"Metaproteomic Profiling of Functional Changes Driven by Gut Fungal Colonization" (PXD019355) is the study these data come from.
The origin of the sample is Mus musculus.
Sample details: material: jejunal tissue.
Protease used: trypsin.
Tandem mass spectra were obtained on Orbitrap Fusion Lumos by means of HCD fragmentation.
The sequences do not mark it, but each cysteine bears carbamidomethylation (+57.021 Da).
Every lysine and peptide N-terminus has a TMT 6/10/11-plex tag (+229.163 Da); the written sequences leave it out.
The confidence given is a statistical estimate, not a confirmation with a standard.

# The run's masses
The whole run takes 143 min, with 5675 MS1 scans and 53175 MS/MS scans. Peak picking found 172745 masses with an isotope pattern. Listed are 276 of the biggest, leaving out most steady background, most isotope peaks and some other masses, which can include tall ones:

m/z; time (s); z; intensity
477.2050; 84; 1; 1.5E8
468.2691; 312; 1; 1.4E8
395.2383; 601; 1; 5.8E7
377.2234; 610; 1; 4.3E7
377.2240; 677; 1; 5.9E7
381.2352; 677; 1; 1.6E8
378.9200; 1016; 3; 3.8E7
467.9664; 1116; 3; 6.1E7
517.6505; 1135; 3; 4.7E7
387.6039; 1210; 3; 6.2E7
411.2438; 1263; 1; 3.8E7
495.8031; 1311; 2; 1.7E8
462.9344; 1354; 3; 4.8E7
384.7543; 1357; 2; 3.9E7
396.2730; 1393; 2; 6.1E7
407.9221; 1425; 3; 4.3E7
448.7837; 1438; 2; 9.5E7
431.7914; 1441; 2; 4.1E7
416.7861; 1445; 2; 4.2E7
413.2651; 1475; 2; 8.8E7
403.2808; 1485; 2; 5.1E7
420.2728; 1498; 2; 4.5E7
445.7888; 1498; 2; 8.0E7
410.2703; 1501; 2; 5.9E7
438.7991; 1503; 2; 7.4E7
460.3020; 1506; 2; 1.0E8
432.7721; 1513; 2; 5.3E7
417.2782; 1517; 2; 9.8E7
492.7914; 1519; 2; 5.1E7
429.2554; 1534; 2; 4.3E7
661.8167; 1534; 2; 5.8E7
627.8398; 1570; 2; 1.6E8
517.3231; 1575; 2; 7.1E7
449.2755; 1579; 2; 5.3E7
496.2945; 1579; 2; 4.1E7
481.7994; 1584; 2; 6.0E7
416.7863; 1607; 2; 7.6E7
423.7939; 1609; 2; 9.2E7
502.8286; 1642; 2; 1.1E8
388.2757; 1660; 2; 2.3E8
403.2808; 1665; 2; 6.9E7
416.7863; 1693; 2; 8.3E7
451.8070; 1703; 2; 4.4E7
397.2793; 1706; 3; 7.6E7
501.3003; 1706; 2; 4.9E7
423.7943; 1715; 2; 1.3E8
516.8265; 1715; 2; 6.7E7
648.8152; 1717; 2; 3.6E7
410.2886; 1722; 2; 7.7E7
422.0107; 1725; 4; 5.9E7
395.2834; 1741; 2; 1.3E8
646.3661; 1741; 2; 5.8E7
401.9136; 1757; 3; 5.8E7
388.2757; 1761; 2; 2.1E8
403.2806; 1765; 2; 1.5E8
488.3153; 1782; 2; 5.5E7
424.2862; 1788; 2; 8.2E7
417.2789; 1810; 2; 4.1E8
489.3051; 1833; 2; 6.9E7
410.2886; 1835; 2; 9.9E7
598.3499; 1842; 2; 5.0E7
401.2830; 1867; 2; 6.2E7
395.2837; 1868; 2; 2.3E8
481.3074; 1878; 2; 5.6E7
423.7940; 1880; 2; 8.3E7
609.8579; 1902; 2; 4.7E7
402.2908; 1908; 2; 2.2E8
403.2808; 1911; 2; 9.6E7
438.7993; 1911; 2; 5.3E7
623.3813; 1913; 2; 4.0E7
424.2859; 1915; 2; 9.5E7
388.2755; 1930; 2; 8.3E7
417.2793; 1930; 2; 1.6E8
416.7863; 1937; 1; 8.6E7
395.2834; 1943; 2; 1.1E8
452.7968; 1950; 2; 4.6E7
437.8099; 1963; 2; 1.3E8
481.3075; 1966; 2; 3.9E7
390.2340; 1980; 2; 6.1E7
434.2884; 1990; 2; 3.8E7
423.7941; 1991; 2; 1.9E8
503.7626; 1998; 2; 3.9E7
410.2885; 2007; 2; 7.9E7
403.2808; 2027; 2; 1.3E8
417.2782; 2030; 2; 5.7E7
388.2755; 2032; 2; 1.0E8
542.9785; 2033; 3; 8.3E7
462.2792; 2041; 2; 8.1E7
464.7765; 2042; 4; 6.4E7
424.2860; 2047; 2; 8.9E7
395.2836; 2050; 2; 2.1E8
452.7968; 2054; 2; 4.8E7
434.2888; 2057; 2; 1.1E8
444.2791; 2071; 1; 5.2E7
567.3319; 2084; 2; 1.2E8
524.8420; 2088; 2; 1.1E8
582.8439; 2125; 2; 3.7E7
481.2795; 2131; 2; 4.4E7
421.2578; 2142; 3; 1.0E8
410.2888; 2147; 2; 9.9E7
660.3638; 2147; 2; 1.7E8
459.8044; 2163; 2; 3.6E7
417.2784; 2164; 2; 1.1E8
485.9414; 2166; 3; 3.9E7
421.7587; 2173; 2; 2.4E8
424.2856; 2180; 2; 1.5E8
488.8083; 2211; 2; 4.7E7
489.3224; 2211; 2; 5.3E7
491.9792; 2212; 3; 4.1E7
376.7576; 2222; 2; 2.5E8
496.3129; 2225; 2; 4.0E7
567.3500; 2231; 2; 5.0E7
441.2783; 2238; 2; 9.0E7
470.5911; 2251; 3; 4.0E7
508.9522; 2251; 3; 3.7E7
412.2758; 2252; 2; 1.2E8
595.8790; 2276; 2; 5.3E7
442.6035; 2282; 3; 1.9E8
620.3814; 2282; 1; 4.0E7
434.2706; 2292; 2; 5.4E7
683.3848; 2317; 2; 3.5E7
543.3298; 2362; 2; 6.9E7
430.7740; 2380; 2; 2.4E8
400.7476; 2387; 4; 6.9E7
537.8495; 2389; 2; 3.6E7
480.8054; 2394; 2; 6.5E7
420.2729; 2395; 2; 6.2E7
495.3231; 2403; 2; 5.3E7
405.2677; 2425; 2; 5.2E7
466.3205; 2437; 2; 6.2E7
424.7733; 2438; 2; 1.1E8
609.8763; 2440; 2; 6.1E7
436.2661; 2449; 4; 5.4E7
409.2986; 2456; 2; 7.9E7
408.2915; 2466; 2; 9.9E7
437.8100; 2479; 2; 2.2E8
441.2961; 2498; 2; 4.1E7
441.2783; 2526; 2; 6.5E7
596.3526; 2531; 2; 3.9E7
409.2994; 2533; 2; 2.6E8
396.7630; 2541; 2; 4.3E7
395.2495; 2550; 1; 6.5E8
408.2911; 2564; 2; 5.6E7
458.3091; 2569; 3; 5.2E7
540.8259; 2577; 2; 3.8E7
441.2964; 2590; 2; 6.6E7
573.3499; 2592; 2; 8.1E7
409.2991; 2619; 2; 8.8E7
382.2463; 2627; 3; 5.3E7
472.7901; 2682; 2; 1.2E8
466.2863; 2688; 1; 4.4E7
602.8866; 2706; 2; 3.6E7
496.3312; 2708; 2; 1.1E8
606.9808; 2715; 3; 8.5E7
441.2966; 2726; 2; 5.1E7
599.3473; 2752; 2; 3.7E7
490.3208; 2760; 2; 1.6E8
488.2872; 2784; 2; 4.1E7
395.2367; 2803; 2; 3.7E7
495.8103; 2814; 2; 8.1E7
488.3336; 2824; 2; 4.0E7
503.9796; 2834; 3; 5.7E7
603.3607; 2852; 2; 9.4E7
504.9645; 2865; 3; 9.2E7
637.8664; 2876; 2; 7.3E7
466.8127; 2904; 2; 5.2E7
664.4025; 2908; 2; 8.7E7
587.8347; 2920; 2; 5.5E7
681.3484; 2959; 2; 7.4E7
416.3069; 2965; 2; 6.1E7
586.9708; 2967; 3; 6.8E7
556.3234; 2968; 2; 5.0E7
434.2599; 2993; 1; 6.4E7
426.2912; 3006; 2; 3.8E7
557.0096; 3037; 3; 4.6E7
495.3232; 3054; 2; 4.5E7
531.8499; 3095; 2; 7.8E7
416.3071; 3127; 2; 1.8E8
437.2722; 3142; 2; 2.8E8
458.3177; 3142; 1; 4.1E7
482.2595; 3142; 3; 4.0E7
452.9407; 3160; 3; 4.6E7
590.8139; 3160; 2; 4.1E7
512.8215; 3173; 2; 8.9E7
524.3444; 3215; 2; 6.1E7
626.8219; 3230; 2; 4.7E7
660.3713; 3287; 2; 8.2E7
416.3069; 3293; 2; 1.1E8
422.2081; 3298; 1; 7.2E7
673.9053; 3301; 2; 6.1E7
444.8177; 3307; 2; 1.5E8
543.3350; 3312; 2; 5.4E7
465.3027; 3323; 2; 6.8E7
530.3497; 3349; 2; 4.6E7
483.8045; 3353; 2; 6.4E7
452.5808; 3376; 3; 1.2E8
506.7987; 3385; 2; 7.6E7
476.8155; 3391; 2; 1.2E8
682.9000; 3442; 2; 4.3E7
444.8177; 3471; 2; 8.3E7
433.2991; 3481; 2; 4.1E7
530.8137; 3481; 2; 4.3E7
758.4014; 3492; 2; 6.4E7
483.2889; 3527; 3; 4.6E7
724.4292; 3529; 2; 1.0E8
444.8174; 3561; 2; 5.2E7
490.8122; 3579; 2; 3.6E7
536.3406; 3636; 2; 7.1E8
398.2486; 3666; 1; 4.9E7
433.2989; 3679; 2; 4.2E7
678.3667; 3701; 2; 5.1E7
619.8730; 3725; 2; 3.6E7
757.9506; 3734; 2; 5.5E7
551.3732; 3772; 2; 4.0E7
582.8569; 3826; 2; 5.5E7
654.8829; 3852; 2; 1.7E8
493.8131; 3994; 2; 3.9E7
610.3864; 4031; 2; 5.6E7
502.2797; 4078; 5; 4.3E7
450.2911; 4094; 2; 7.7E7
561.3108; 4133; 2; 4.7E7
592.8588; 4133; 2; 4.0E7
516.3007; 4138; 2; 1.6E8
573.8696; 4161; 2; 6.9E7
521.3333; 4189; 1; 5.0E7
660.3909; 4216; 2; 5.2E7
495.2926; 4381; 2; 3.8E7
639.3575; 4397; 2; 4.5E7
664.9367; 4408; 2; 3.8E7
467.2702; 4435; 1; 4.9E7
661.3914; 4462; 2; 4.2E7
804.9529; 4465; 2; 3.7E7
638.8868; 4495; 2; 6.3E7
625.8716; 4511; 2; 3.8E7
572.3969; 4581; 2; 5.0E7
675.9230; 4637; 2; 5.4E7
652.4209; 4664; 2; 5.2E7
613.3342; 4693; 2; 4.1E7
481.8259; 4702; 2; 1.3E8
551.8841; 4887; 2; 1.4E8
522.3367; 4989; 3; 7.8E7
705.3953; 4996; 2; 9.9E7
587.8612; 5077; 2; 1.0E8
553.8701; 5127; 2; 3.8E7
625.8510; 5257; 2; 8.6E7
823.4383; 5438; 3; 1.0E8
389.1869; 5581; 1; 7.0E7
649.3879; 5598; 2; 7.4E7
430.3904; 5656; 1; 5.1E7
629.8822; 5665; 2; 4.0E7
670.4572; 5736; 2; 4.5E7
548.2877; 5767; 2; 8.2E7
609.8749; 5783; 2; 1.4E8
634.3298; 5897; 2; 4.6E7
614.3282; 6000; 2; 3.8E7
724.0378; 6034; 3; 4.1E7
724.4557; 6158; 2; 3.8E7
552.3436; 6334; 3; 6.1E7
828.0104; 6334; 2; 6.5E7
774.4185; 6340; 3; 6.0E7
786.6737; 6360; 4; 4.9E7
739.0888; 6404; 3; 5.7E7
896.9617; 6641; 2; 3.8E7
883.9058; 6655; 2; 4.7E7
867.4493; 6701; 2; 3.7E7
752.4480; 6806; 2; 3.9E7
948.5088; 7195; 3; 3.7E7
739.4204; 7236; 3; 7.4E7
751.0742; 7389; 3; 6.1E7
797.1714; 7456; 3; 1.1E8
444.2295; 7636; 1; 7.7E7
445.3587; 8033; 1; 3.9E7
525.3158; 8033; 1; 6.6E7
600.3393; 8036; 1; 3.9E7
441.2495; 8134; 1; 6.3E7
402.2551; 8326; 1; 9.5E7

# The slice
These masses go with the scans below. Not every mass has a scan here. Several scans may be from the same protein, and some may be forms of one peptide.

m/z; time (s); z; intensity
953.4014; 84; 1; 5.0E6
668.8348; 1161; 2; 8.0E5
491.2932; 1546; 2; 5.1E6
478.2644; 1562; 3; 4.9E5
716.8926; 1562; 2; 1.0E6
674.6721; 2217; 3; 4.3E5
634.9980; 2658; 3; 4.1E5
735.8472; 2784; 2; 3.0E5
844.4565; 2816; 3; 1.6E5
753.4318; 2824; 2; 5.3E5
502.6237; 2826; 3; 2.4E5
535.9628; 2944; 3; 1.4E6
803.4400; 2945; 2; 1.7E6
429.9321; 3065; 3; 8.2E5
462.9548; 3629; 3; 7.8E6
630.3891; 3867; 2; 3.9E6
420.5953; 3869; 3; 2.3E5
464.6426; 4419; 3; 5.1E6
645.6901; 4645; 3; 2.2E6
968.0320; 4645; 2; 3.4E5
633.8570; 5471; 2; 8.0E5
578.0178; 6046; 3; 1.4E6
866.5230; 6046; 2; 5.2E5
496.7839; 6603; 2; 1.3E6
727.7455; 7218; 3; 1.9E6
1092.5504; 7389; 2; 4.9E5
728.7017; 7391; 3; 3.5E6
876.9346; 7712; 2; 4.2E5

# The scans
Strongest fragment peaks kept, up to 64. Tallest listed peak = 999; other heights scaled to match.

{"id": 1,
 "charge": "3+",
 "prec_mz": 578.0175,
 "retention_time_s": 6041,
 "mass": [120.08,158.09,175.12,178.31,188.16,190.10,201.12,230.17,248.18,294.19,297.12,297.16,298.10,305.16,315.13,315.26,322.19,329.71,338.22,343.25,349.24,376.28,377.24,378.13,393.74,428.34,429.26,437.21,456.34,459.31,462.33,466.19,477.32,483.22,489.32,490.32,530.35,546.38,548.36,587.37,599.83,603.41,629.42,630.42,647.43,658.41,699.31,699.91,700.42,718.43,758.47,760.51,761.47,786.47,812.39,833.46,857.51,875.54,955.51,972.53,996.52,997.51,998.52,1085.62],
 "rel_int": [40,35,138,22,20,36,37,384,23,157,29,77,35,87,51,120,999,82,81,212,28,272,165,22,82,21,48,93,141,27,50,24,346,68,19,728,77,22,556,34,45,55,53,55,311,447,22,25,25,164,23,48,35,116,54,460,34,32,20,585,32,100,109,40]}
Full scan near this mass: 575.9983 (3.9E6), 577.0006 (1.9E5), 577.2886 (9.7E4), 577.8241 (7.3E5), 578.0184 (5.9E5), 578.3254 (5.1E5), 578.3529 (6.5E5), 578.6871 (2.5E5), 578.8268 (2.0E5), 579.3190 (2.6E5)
Candidates, best first:
* FLPAQADIVATK, 99%
Ion assignments:
  120.08 F immonium
  230.17 tag ion
  297.16 internal-PAQ
  315.13 internal-QAD
  349.24 a1
  376.28 y1
  377.24 b1
  459.31 y2-H2O
  462.33 a2
  477.32 y2
  483.22 internal-PAQAD
  490.32 b2
  530.35 y3-H2O
  548.36 y3
  587.37 b3
  629.42 y4-H2O
  630.42 a4
  647.43 y4
  658.41 b4
  758.47 a5
  760.51 y5
  786.47 b5
  857.51 b6
  875.54 y6
  955.51 b7-NH3
  972.53 b7
  1085.62 b8

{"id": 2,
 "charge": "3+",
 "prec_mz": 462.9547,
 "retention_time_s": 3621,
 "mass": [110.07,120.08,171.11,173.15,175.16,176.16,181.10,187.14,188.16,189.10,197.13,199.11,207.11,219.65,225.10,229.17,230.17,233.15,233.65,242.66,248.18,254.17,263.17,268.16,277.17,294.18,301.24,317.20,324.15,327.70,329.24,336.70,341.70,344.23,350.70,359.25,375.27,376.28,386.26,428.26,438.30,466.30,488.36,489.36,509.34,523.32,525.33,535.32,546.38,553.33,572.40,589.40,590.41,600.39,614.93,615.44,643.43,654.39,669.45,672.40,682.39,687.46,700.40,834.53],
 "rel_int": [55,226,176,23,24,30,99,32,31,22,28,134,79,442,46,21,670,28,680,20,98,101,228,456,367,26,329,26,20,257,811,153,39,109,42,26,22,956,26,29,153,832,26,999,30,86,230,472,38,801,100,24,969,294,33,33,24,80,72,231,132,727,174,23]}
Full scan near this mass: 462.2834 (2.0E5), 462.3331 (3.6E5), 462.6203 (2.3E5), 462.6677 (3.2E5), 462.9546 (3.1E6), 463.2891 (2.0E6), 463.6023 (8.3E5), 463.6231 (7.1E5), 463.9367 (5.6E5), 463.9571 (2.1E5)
Candidates, best first:
* VHSFPTLK, 99%
Ion assignments:
  110.07 H immonium
  120.08 F immonium
  171.11 internal-PT-CO
  181.10 internal-PT-H2O
  199.11 internal-PT
  225.10 internal-HS
  230.17 tag ion
  233.65 b2²⁺
  268.16 b3-H2O²⁺
  277.17 b3²⁺
  301.24 a1
  329.24 b1
  341.70 b4-H2O²⁺
  344.23 y4²⁺
  350.70 b4²⁺
  359.25 y1-NH3
  376.28 y1
  438.30 a2
  466.30 b2
  489.36 y2
  525.33 a3
  535.32 b3-H2O
  553.33 b3
  572.40 y3-H2O
  590.41 y3
  669.45 y4-H2O
  672.40 a4
  682.39 b4-H2O
  687.46 y4
  700.40 b4
  834.53 y5

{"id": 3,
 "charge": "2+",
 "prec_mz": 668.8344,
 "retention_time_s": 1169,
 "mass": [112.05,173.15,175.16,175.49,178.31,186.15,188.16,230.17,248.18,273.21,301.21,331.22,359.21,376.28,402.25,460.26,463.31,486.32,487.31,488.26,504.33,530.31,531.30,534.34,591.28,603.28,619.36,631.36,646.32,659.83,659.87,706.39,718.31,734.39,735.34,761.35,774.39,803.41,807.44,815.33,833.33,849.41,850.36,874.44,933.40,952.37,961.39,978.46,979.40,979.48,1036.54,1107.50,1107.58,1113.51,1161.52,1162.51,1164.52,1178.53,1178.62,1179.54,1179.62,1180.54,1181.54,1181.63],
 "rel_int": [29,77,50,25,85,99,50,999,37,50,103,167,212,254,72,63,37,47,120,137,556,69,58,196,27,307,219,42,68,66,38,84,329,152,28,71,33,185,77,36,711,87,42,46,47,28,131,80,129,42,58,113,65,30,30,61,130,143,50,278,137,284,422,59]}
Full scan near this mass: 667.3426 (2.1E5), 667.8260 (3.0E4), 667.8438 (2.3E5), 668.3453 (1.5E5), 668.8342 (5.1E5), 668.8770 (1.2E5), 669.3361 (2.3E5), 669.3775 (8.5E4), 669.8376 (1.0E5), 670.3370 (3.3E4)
Candidates, best first:
* EEDDDQK, 99%
Ion assignments:
  230.17 tag ion
  331.22 a1
  359.21 b1
  376.28 y1
  460.26 a2
  486.32 y2-H2O
  487.31 y2-NH3
  488.26 b2
  504.33 y2
  603.28 b3
  619.36 y3
  659.83 precursor-H2O²⁺
  718.31 b4
  734.39 y4
  815.33 b5-H2O
  833.33 b5
  849.41 y5
  933.40 a6
  961.39 b6
  978.46 y6

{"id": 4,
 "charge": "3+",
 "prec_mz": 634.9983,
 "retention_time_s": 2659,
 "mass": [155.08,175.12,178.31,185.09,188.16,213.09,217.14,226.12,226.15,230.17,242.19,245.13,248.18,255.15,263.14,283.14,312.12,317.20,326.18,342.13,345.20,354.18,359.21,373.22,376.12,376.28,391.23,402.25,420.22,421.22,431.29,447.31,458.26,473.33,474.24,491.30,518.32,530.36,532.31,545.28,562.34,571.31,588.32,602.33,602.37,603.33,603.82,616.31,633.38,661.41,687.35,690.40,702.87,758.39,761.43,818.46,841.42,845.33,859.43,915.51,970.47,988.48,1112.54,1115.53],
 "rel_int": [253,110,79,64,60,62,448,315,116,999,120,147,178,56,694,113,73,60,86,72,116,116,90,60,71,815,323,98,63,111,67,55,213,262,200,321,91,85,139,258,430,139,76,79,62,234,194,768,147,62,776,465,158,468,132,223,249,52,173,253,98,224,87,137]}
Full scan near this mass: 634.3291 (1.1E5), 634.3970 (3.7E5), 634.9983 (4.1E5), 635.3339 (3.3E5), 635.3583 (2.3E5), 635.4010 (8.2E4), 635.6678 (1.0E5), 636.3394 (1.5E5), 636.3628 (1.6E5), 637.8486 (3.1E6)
Candidates, best first:
* DEAAAATEPGAGAADK, 99%
Ion assignments:
  155.08 internal-PG
  226.12 internal-PGA
  230.17 tag ion
  283.14 internal-PGAG
  317.20 a1
  345.20 b1
  354.18 internal-PGAGA
  376.28 y1
  458.26 y8²⁺
  474.24 b2
  491.30 y2
  545.28 b3
  562.34 y3
  588.32 a4
  616.31 b4
  633.38 y4
  687.35 b5
  690.40 y5
  758.39 b6
  761.43 y6
  818.46 y7
  841.42 b7-H2O
  859.43 b7
  915.51 y8
  970.47 b8-H2O
  988.48 b8

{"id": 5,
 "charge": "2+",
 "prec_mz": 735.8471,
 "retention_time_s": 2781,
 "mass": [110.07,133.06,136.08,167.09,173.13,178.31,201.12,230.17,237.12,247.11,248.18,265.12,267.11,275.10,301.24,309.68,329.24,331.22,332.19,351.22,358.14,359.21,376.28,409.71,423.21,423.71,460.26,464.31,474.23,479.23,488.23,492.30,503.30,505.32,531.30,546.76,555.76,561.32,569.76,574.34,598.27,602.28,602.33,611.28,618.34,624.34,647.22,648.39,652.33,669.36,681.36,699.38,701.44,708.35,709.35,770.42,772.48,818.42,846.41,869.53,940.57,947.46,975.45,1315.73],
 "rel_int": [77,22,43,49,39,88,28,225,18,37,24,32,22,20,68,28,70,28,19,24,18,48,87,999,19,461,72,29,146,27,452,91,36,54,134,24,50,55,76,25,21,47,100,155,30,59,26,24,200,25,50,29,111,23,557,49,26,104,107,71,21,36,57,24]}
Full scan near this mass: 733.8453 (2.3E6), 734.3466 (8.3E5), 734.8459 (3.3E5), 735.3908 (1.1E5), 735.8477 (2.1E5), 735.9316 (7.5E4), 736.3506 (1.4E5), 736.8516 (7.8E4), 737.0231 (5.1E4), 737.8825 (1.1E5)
Candidates, best first:
* VYCGHEYTVN, 99%
Ion assignments:
  110.07 H immonium
  133.06 y1
  136.08 Y immonium
  173.13 internal-TV-CO
  201.12 internal-TV
  230.17 tag ion
  237.12 internal-YT-CO
  247.11 internal-YT-H2O
  265.12 internal-YT
  267.11 internal-HE
  301.24 a1
  329.24 b1
  423.71 b5²⁺
  464.31 a2
  479.23 b6-H2O²⁺
  488.23 b6²⁺
  492.30 b2
  569.76 b7²⁺
  611.28 b8-H2O²⁺
  624.34 a3
  652.33 b3
  681.36 a4
  709.35 b4
  818.42 a5
  846.41 b5
  947.46 a6
  975.45 b6

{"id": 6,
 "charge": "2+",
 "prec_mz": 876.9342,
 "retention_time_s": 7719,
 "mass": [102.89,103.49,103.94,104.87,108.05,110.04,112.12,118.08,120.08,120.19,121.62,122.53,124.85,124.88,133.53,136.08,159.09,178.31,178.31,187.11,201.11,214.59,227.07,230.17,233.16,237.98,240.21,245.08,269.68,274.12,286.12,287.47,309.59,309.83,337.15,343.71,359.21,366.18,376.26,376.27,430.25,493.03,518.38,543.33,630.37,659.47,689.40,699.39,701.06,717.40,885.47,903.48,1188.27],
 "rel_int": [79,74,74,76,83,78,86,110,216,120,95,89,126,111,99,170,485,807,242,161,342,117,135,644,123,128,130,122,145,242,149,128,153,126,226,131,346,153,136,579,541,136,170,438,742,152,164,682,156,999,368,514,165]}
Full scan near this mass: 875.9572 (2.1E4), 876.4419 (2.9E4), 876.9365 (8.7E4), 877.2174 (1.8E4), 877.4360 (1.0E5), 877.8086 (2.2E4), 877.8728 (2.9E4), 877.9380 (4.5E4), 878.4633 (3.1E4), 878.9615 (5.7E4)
Candidates, best first:
* EALSSWLQDGVDGF, 70%
Ion assignments:
  120.08 F immonium
  159.09 W immonium
  230.17 tag ion
  274.12 internal-SW
  359.21 b1
  430.25 b2
  543.33 b3
  630.37 b4
  689.40 a5
  699.39 b5-H2O
  717.40 b5
  885.47 b6-H2O
  903.48 b6

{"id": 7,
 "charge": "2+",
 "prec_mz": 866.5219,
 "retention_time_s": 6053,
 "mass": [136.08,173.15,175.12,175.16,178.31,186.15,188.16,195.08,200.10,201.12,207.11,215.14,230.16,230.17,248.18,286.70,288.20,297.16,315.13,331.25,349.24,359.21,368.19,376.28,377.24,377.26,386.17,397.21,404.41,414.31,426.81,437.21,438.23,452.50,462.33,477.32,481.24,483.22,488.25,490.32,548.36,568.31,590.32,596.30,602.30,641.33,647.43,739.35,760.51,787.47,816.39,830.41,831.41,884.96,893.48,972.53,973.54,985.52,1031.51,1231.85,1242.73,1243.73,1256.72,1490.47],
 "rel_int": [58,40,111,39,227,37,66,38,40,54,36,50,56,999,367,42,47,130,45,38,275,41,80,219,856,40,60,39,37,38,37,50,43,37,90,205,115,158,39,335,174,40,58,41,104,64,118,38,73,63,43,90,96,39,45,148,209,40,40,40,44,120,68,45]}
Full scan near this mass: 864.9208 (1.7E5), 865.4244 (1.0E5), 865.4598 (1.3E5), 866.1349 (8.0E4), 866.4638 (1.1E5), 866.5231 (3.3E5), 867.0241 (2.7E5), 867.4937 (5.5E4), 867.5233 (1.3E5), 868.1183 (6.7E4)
The same neutral mass as scan 1, at another charge and at about the same time. The peaks in common include scan 1's b1, b2, b7, y1, y2, y3, y4 and y5.
Candidates, best first:
* FLPAQADIVATK, 99%
Ion assignments:
  230.17 tag ion
  297.16 internal-PAQ
  315.13 internal-QAD
  349.24 a1
  368.19 internal-PAQA
  376.28 y1
  377.24 b1
  386.17 internal-AQAD
  462.33 a2
  477.32 y2
  483.22 internal-PAQAD
  490.32 b2
  548.36 y3
  596.30 internal-PAQADI
  647.43 y4
  760.51 y5
  972.53 b7
  1242.73 y10

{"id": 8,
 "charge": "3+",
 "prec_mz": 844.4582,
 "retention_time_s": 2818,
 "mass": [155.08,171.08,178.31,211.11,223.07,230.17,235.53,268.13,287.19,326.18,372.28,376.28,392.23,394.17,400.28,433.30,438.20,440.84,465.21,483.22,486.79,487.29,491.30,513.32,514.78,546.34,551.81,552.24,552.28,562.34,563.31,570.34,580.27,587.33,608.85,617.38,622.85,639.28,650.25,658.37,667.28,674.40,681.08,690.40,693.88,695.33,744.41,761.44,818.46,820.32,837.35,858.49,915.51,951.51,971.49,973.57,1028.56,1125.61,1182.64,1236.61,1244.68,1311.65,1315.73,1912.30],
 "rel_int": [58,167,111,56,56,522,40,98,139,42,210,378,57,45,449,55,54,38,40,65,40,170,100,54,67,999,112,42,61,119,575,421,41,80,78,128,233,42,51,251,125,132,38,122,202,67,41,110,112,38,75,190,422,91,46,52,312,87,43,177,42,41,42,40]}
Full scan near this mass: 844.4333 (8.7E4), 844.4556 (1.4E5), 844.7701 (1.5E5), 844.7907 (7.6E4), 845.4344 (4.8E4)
Compared with scan 4, this peptide measures about 628.38 Da heavier. Recurring here: scan 4's y1, y2, y3, y5, y6, y7 and y8. Moved by the same mass: scan 4's b1 to 973.57 (b5 here), b4 to 1244.68 (b8 here), b5 to 1315.73 (b9 here).
Candidates, best first:
* AAEKDEAAAATEPGAGAADK, 99%
Ion assignments:
  230.17 tag ion
  376.28 y1
  487.29 b5²⁺
  491.30 y2
  551.81 b6²⁺
  562.34 y3
  587.33 b7²⁺
  622.85 b8²⁺
  658.37 b9²⁺
  690.40 y5
  693.88 b10²⁺
  744.41 b11²⁺
  761.44 y6
  818.46 y7
  915.51 y8
  973.57 b5
  1244.68 b8
  1315.73 b9

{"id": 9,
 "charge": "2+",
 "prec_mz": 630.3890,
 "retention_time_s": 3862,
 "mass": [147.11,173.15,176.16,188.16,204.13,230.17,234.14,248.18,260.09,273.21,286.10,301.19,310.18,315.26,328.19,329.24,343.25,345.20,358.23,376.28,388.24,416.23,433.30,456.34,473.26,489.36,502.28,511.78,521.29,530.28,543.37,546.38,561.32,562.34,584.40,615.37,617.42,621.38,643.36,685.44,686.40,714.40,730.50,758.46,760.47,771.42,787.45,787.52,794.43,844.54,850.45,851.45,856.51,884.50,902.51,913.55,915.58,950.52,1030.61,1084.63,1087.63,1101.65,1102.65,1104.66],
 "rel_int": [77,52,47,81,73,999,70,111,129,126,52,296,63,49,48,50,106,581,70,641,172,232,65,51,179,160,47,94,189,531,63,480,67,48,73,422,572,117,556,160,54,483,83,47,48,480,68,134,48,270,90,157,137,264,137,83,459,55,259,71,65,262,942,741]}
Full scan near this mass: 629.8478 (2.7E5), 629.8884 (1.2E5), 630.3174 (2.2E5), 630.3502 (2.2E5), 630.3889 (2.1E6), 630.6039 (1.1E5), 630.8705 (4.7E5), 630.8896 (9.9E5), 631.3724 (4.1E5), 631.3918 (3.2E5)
Candidates, best first:
* DAGGIAGLK, 99%
Ion assignments:
  230.17 tag ion
  345.20 b1
  376.28 y1
  388.24 a2
  416.23 b2
  473.26 b3
  489.36 y2
  502.28 a4
  530.28 b4
  546.38 y3
  615.37 a5
  617.42 y4
  621.38 precursor-H2O²⁺
  643.36 b5
  686.40 a6
  714.40 b6
  730.50 y5
  771.42 b7
  787.52 y6
  844.54 y7
  856.51 a8
  884.50 b8
  915.58 y8

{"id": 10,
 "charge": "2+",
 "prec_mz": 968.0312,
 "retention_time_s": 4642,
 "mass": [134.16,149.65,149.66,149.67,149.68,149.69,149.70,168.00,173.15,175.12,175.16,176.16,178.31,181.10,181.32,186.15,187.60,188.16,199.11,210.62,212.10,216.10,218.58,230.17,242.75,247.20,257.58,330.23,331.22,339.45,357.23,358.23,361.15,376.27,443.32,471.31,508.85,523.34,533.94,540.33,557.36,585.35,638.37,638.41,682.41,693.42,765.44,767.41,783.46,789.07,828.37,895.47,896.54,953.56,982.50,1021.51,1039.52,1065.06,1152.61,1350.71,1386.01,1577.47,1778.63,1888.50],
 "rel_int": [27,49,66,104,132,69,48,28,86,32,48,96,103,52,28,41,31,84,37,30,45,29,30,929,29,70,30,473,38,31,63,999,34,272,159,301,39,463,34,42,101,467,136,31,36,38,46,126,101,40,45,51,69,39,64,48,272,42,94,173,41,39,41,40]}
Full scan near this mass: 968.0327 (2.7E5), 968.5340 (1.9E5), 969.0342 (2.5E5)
Candidates, best first:
* QINPTLGSQEDFK, 99%
Ion assignments:
  181.10 internal-PT-H2O
  199.11 internal-PT
  212.10 internal-NP
  216.10 internal-SQ
  230.17 tag ion
  330.23 a1
  358.23 b1
  376.27 y1
  443.32 a2
  471.31 b2
  523.34 y2
  557.36 a3
  585.35 b3
  638.37 y3
  682.41 b4
  765.44 b5-H2O
  767.41 y4
  783.46 b5
  895.47 y5
  896.54 b6
  953.56 b7
  982.50 y6
  1021.51 y7-H2O
  1039.52 y7
  1152.61 y8
  1350.71 y10

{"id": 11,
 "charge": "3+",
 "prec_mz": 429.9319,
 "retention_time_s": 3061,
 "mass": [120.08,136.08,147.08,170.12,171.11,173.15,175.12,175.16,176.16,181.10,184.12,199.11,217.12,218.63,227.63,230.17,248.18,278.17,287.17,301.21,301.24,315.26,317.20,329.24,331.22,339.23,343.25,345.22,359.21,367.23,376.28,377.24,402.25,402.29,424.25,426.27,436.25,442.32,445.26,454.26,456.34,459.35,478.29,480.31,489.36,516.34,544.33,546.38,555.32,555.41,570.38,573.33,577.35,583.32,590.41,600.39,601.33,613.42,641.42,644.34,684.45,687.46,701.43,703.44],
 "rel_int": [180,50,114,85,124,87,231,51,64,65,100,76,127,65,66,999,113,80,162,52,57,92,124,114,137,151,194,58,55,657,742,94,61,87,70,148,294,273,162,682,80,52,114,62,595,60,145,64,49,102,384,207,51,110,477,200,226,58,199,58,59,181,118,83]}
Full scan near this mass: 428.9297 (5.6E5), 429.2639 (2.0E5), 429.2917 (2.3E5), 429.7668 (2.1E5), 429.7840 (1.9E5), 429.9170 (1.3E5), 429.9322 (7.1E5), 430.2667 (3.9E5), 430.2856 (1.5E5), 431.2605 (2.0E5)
Relative to scan 2, the neutral mass is about 99.07 Da lighter. Shared peaks include that scan's y1, y2, y3 and y4. Shifted by that mass, divided by the ion's charge: scan 2's b2 to 367.23 (b1 here), b2²⁺ to 184.12 (b1²⁺ here), b3 to 454.26 (b2 here), b3²⁺ to 227.63 (b2²⁺ here), b4 to 601.33 (b3 here).
Candidates, best first:
* HSFPTLK, 99%
Ion assignments:
  120.08 F immonium
  171.11 internal-PT-CO
  181.10 internal-PT-H2O
  184.12 b1²⁺
  199.11 internal-PT
  218.63 b2-H2O²⁺
  227.63 b2²⁺
  230.17 tag ion
  339.23 a1
  367.23 b1
  376.28 y1
  426.27 a2
  436.25 b2-H2O
  454.26 b2
  489.36 y2
  573.33 a3
  583.32 b3-H2O
  590.41 y3
  601.33 b3
  687.46 y4

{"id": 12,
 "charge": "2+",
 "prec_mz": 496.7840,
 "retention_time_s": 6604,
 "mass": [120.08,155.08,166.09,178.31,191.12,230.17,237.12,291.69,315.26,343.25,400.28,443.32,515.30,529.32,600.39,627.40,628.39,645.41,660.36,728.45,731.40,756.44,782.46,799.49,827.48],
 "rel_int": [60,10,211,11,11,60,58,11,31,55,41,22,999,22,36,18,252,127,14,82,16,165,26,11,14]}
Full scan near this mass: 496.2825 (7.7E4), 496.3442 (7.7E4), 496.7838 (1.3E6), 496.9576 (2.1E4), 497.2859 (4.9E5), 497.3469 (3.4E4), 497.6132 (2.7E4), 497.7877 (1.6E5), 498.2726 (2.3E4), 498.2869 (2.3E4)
Candidates, best first:
* IGDLQAF, 99%
Ion assignments:
  120.08 F immonium
  166.09 y1
  230.17 tag ion
  237.12 y2
  315.26 a1
  343.25 b1
  400.28 b2
  515.30 b3
  600.39 a4
  628.39 b4
  728.45 a5
  756.44 b5
  799.49 a6
  827.48 b6

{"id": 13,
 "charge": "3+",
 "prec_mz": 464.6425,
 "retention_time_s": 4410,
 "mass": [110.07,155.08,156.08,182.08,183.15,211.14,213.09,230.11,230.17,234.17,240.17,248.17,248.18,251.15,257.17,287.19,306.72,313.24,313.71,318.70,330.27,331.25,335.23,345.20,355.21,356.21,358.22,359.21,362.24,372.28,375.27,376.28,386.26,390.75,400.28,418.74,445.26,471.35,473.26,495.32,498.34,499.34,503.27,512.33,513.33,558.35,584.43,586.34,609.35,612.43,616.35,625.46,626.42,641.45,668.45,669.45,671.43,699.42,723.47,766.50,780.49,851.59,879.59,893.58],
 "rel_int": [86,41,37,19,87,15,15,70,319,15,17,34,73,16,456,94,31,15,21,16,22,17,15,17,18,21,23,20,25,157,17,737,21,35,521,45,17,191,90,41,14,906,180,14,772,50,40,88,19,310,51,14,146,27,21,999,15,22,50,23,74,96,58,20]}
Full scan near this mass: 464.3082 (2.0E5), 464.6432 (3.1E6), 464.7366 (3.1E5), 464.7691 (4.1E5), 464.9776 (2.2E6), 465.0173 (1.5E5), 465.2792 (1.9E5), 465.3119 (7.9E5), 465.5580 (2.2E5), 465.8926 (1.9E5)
Candidates, best first:
* GLVLGPIHK, 99%
Ion assignments:
  110.07 H immonium
  155.08 internal-GP
  183.15 internal-PI-CO
  211.14 internal-PI
  230.17 tag ion
  251.15 internal-IH
  257.17 y2²⁺
  287.19 b1
  313.71 y3²⁺
  362.24 y4²⁺
  372.28 a2
  376.28 y1
  390.75 y5²⁺
  400.28 b2
  471.35 a3
  495.32 y2-H2O
  499.34 b3
  513.33 y2
  584.43 a4
  612.43 b4
  626.42 y3
  641.45 a5
  669.45 b5
  723.47 y4
  766.50 b6
  780.49 y5
  851.59 a7
  879.59 b7
  893.58 y6

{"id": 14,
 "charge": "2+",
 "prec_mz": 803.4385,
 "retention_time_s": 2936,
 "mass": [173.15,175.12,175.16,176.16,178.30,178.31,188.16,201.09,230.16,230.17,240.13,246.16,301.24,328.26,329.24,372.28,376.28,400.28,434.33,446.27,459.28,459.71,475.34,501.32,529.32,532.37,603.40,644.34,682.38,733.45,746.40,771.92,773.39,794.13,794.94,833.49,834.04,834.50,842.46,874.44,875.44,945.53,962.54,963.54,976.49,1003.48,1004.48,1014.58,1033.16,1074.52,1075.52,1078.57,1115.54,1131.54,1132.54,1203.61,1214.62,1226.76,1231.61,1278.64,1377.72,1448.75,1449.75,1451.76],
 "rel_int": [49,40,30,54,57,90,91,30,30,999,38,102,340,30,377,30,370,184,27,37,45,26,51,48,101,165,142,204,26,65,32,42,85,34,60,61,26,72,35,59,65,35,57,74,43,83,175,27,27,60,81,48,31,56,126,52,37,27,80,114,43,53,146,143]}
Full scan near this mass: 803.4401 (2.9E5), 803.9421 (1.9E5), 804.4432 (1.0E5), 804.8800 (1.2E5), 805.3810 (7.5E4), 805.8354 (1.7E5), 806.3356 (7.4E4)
Candidates, best first:
* VAEDETEAGVK, 99%
Ion assignments:
  201.09 internal-AE
  230.17 tag ion
  301.24 a1
  329.24 b1
  372.28 a2
  376.28 y1
  400.28 b2
  475.34 y2
  501.32 a3
  529.32 b3
  532.37 y3
  603.40 y4
  644.34 b4
  773.39 b5
  833.49 y6
  874.44 b6
  875.44 b6 iso1
  962.54 y7
  1003.48 b7
  1074.52 b8
  1131.54 b9

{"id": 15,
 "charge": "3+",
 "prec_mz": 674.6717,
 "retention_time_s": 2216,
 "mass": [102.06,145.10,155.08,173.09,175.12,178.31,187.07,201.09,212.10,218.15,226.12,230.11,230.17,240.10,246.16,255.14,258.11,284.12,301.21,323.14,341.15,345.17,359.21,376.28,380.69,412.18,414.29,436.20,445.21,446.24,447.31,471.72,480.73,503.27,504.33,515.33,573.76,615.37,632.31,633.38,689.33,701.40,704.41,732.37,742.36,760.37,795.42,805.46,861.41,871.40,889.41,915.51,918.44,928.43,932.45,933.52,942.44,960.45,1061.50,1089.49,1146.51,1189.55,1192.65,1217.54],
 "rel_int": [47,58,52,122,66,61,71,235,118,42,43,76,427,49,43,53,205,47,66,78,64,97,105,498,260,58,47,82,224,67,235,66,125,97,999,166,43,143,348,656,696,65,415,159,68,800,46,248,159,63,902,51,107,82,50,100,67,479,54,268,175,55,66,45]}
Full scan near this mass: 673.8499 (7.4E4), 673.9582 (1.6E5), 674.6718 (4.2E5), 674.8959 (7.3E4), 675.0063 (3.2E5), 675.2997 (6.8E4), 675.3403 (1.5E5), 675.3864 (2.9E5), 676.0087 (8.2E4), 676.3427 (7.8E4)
Candidates, best first:
* ESGEGAEAEGATAEGAK, 99%
Ion assignments:
  102.06 E immonium
  145.10 internal-AT-CO
  155.08 internal-AT-H2O
  173.09 internal-AT
  187.07 internal-GE
  201.09 internal-AE
  212.10 internal-GAT-H2O
  230.11 internal-GAT
  230.17 tag ion
  240.10 internal-EGA-H2O
  258.11 internal-EGA
  359.21 b1
  376.28 y1
  446.24 b2
  447.31 y2
  503.27 b3
  504.33 y3
  615.37 y4-H2O
  632.31 b4
  633.38 y4
  689.33 b5
  704.41 y5
  732.37 a6
  742.36 b6-H2O
  760.37 b6
  805.46 y6
  861.41 a7
  871.40 b7-H2O
  889.41 b7
  915.51 y8-H2O
  932.45 a8
  933.52 y8
  942.44 b8-H2O
  960.45 b8
  1061.50 a9
  1089.49 b9
  1146.51 b10
  1189.55 a11
  1217.54 b11

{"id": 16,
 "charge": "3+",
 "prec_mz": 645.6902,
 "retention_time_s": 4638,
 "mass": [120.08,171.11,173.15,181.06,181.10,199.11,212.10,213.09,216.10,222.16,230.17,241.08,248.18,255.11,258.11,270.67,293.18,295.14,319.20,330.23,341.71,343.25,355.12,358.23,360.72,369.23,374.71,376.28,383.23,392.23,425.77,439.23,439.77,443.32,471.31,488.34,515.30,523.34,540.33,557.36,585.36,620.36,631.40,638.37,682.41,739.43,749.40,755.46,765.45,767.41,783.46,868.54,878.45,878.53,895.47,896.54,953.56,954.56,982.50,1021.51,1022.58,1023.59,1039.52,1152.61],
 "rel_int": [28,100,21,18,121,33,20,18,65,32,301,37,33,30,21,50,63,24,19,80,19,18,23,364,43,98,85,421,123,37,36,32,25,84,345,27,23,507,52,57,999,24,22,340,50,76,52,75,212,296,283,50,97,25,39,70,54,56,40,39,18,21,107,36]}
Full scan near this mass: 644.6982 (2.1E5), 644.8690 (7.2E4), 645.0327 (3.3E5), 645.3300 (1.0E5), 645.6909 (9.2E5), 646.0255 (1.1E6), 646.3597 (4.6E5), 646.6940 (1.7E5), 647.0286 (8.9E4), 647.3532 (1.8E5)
The same neutral mass as scan 10, at another charge and at about the same time. Shared peaks include scan 10's y1, y2, y3, y4, y5, y6, y7 and y8.
Candidates, best first:
* QINPTLGSQEDFK, 99%
Ion assignments:
  120.08 F immonium
  171.11 internal-LG
  181.10 internal-PT-H2O
  199.11 internal-PT
  212.10 internal-NP
  216.10 internal-SQ
  230.17 tag ion
  258.11 internal-QE
  330.23 a1
  358.23 b1
  376.28 y1
  439.23 y5-H2O²⁺
  443.32 a2
  471.31 b2
  523.34 y2
  557.36 a3
  585.36 b3
  620.36 y3-H2O
  638.37 y3
  682.41 b4
  749.40 y4-H2O
  755.46 a5
  765.45 b5-H2O
  767.41 y4
  783.46 b5
  868.54 a6
  878.45 y5-NH3
  878.53 b6-H2O
  895.47 y5
  896.54 b6
  953.56 b7
  954.56 b7 iso1
  982.50 y6
  1021.51 y7-H2O
  1022.58 b8-H2O
  1023.59 b8-H2O iso1
  1039.52 y7
  1152.61 y8

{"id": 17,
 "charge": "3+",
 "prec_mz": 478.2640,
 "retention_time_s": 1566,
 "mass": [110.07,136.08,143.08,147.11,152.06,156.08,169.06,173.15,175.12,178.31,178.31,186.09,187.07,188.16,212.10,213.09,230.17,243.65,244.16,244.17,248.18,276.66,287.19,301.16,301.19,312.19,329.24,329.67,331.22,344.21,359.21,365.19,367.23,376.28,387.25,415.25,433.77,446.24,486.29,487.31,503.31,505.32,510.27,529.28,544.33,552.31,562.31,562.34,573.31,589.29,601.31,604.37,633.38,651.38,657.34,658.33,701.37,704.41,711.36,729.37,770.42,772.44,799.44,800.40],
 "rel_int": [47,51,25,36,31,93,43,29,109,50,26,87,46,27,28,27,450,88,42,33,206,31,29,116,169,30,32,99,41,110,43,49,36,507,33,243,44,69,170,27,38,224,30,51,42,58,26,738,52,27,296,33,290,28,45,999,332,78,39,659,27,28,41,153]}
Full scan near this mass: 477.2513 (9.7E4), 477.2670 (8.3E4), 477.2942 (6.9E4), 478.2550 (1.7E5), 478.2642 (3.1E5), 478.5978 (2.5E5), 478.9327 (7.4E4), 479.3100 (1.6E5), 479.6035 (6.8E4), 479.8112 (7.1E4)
Candidates, best first:
* NAADGAAAGEK, 99%
Ion assignments:
  143.08 internal-AA
  187.07 internal-AD
  230.17 tag ion
  244.16 y2-H2O²⁺
  344.21 b1
  376.28 y1
  387.25 a2
  415.25 b2
  486.29 b3
  487.31 y2-H2O
  505.32 y2
  544.33 y3-H2O
  562.34 y3
  601.31 b4
  633.38 y4
  658.33 b5
  701.37 a6
  704.41 y5
  711.36 b6-H2O
  729.37 b6
  800.40 b7

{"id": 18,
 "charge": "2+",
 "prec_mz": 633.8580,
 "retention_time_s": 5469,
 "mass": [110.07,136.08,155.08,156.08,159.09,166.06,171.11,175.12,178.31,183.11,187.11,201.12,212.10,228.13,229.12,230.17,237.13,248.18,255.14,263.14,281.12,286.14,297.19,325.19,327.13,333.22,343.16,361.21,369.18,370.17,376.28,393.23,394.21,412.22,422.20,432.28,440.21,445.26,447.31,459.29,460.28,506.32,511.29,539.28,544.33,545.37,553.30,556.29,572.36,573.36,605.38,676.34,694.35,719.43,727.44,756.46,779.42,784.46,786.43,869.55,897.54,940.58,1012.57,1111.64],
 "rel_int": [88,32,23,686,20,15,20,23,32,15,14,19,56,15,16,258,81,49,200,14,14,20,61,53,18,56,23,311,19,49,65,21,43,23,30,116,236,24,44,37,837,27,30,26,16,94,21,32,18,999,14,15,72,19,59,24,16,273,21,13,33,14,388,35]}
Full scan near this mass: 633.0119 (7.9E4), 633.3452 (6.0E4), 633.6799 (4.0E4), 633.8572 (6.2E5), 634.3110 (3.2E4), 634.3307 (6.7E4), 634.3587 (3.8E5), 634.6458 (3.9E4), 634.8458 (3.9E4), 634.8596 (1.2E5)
Candidates, best first: no reliable match

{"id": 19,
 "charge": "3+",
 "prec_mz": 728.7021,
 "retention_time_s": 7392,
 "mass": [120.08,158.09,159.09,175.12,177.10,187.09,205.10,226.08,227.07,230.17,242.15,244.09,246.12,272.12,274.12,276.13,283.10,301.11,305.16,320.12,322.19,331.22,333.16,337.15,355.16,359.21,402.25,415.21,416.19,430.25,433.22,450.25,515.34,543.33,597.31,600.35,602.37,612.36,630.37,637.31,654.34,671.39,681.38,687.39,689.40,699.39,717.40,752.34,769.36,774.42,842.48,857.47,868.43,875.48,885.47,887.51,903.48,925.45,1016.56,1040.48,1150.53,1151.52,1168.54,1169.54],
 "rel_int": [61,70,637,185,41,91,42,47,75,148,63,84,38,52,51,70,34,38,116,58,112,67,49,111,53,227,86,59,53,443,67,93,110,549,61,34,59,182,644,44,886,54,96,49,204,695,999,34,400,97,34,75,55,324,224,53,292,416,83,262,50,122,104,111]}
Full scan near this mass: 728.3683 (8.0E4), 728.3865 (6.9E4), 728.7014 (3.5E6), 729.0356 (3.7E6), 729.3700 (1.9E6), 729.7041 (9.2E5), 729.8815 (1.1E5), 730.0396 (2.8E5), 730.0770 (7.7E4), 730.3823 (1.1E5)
Candidates, best first:
* EALSSWLQDGVDGFQFR, 99%
Ion assignments:
  120.08 F immonium
  158.09 y1-NH3
  159.09 W immonium
  175.12 y1
  177.10 internal-GF-CO
  205.10 internal-GF
  230.17 tag ion
  242.15 internal-LQ
  244.09 internal-QD
  246.12 internal-SW-CO
  272.12 internal-DGV
  274.12 internal-SW
  276.13 internal-FQ
  301.11 internal-QDG
  305.16 y2-NH3
  320.12 internal-DGF
  322.19 y2
  331.22 a1
  333.16 internal-GFQ
  359.21 b1
  402.25 a2
  430.25 b2
  433.22 y3-NH3
  450.25 y3
  515.34 a3
  543.33 b3
  597.31 y4
  602.37 a4
  612.36 b4-H2O
  630.37 b4
  637.31 y5-NH3
  654.34 y5
  689.40 a5
  699.39 b5-H2O
  717.40 b5
  752.34 y6-NH3
  769.36 y6
  868.43 y7
  875.48 a6
  885.47 b6-H2O
  903.48 b6
  925.45 y8
  1016.56 b7
  1040.48 y9
  1150.53 y10-H2O
  1151.52 y10-NH3
  1168.54 y10
  1169.54 y10 iso1

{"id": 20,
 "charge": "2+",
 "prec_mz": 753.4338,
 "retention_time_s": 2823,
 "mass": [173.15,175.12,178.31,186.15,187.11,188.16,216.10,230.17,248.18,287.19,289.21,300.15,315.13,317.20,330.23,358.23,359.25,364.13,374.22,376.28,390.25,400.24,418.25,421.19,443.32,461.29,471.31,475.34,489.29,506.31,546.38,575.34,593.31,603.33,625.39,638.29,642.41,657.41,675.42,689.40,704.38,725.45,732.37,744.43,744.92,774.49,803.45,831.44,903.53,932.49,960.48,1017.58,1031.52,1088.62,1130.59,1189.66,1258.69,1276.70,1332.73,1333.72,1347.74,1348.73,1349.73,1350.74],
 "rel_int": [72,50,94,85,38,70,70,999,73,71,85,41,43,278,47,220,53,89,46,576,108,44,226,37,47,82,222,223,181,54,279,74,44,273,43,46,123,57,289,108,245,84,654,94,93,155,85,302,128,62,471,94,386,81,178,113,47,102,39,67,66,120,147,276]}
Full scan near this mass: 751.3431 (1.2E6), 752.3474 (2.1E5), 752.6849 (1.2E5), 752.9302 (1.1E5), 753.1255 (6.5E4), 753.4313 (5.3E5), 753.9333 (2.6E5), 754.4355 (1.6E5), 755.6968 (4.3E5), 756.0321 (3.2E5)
Candidates, best first:
* STANEVEAVK, 99%
Ion assignments:
  230.17 tag ion
  289.21 a1
  300.15 internal-VEA
  315.13 internal-ANE
  317.20 b1
  359.25 y1-NH3
  376.28 y1
  390.25 a2
  400.24 b2-H2O
  418.25 b2
  461.29 a3
  475.34 y2
  489.29 b3
  546.38 y3
  575.34 a4
  603.33 b4
  657.41 y4-H2O
  675.42 y4
  704.38 a5
  732.37 b5
  744.43 precursor-H2O²⁺
  744.92 precursor-NH3²⁺
  774.49 y5
  803.45 a6
  831.44 b6
  903.53 y6
  932.49 a7
  960.48 b7
  1017.58 y7
  1031.52 b8
  1088.62 y8
  1130.59 b9
  1189.66 y9

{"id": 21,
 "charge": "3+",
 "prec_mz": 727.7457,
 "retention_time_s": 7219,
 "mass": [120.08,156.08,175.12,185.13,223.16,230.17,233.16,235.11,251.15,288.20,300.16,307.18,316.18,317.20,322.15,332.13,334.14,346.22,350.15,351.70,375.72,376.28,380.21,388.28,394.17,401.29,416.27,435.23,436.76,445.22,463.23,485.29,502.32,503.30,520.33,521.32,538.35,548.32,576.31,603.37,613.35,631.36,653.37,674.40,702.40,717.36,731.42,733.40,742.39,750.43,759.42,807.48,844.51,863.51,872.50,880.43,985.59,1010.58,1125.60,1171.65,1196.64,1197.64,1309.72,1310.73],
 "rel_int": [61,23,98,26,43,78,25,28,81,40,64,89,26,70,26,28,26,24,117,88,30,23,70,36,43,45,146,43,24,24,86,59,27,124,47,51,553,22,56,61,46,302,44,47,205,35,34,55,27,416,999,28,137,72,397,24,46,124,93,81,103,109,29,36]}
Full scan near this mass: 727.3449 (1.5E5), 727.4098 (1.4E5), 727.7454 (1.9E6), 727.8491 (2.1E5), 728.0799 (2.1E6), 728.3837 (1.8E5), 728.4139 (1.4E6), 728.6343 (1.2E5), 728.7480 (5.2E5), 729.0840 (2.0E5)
Candidates, best first:
* SVSQAGLLADFIPDHLLR, 99%
Ion assignments:
  120.08 F immonium
  175.12 y1
  185.13 internal-LA
  223.16 internal-HL-CO
  230.17 tag ion
  251.15 internal-HL
  288.20 y2
  300.16 internal-LAD
  317.20 b1
  334.14 internal-ADF
  350.15 internal-PDH
  375.72 y6²⁺
  388.28 a2
  401.29 y3
  416.27 b2
  463.23 internal-IPDH
  485.29 b3-H2O
  503.30 b3
  521.32 y4-NH3
  538.35 y4
  576.31 internal-PDHLL
  603.37 a4
  613.35 b4-H2O
  631.36 b4
  653.37 y5
  674.40 a5
  702.40 b5
  731.42 a6
  733.40 y6-NH3
  742.39 b6-NH3
  750.43 y6
  759.42 b6
  844.51 a7
  863.51 y7
  872.50 b7
  985.59 b8
  1010.58 y8
  1125.60 y9
  1171.65 b10
  1196.64 y10
  1197.64 y10 iso1
  1309.72 y11
  1310.73 y11 iso1

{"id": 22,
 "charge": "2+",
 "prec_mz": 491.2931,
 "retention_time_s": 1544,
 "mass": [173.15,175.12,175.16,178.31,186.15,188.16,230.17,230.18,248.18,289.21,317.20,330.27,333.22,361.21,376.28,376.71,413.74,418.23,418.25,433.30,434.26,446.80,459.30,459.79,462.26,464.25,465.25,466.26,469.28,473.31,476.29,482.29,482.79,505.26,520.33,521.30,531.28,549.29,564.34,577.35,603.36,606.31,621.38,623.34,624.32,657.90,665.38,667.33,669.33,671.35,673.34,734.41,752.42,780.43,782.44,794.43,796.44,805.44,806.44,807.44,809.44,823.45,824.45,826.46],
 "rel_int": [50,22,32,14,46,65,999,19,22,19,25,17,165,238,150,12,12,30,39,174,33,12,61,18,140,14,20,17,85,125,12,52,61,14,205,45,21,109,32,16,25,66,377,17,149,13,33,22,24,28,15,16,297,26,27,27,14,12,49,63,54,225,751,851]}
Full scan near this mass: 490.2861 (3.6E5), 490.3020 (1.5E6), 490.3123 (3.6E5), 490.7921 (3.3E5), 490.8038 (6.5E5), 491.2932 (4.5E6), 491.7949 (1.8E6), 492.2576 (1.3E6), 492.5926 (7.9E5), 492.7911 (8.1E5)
Candidates, best first: no confident match

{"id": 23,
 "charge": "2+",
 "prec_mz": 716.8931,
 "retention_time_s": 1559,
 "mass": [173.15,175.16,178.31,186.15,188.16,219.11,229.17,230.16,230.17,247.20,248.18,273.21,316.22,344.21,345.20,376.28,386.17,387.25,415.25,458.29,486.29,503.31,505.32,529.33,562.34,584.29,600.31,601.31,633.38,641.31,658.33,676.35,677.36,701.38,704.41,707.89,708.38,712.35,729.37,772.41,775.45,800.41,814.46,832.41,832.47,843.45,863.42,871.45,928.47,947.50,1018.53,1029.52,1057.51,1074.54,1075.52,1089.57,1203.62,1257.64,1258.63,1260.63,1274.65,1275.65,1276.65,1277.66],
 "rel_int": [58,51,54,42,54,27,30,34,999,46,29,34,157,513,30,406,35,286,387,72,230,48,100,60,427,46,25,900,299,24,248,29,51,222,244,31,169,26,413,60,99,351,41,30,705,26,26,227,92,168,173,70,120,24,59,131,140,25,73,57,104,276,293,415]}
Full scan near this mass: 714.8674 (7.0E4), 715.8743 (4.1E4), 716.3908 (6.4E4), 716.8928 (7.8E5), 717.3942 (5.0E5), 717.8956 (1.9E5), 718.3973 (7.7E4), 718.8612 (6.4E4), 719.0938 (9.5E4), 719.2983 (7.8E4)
Same neutral mass as scan 17, in a different charge state and at about the same time. Recurring here: scan 17's b5, b6, b7, y1, y2, y3, y4 and y5.
Candidates, best first:
* NAADGAAAGEK, 99%
Ion assignments:
  230.17 tag ion
  316.22 a1
  344.21 b1
  376.28 y1
  387.25 a2
  415.25 b2
  458.29 a3
  486.29 b3
  505.32 y2
  562.34 y3
  584.29 b4-NH3
  601.31 b4
  633.38 y4
  641.31 b5-NH3
  658.33 b5
  701.38 a6
  704.41 y5
  707.89 precursor-H2O²⁺
  708.38 precursor-NH3²⁺
  712.35 b6-NH3
  729.37 b6
  772.41 a7
  775.45 y6
  800.41 b7
  814.46 y7-H2O
  832.47 y7
  843.45 a8
  871.45 b8
  928.47 b9
  947.50 y8
  1018.53 y9
  1029.52 a10
  1057.51 b10
  1089.57 y10

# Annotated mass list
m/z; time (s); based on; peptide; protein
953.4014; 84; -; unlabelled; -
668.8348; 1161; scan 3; EEDDDQK; P4hb
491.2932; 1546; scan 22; unlabelled; -
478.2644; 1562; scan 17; NAADGAAAGEK; Slc3a2
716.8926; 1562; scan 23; NAADGAAAGEK; Slc3a2
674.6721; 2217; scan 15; ESGEGAEAEGATAEGAK; Marcks
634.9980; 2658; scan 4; DEAAAATEPGAGAADK; Marcks
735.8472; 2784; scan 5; VYCGHEYTVN; Hagh
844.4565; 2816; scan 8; AAEKDEAAAATEPGAGAADK; Marcks
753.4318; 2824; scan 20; STANEVEAVK; P4hb
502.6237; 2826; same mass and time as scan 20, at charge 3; STANEVEAVK; P4hb
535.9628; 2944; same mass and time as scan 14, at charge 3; VAEDETEAGVK; Slc3a2
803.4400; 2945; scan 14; VAEDETEAGVK; Slc3a2
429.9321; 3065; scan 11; HSFPTLK; P4hb
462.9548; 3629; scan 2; VHSFPTLK; P4hb
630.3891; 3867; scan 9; DAGGIAGLK; Slc3a2
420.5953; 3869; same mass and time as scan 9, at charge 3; DAGGIAGLK; Slc3a2
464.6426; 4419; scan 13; GLVLGPIHK; Slc3a2
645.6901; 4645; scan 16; QINPTLGSQEDFK; Slc3a2
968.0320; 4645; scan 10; QINPTLGSQEDFK; Slc3a2
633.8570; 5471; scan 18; unlabelled; -
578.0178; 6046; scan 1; FLPAQADIVATK; Slc3a2
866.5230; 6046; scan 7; FLPAQADIVATK; Slc3a2
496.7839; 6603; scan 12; IGDLQAF; Slc3a2 (or a close relative)
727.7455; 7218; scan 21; SVSQAGLLADFIPDHLLR; Slc3a2
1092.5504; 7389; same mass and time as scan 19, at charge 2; EALSSWLQDGVDGFQFR; Slc3a2
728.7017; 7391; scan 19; EALSSWLQDGVDGFQFR; Slc3a2
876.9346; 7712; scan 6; EALSSWLQDGVDGF (uncertain); Slc3a2, if the peptide is right

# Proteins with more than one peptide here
- Scans 1, 7, 9, 10, 12, 13, 14, 16, 17, 19, 21 and 23: 9 peptides of Amino acid transporter heavy chain SLC3A2 (Slc3a2, P10852). These scans cover residues 25-35, 43-53, 120-126, 130-138, 151-159, 172-184, 212-223, 226-242 and 328-345 of its 526 residues. 1 of the peptides could also come from a close relative. Scan 6 may belong here too.
- Scans 2, 3, 11 and 20: 4 peptides of Protein disulfide-isomerase (P4hb, P09103). These scans cover residues 429-446 and 497-503 of its 509 residues.
- Scans 4, 8 and 15: 3 peptides of Myristoylated alanine-rich C-kinase substrate (Marcks, P26645). These scans cover residues 82-101 and 170-186 of its 309 residues.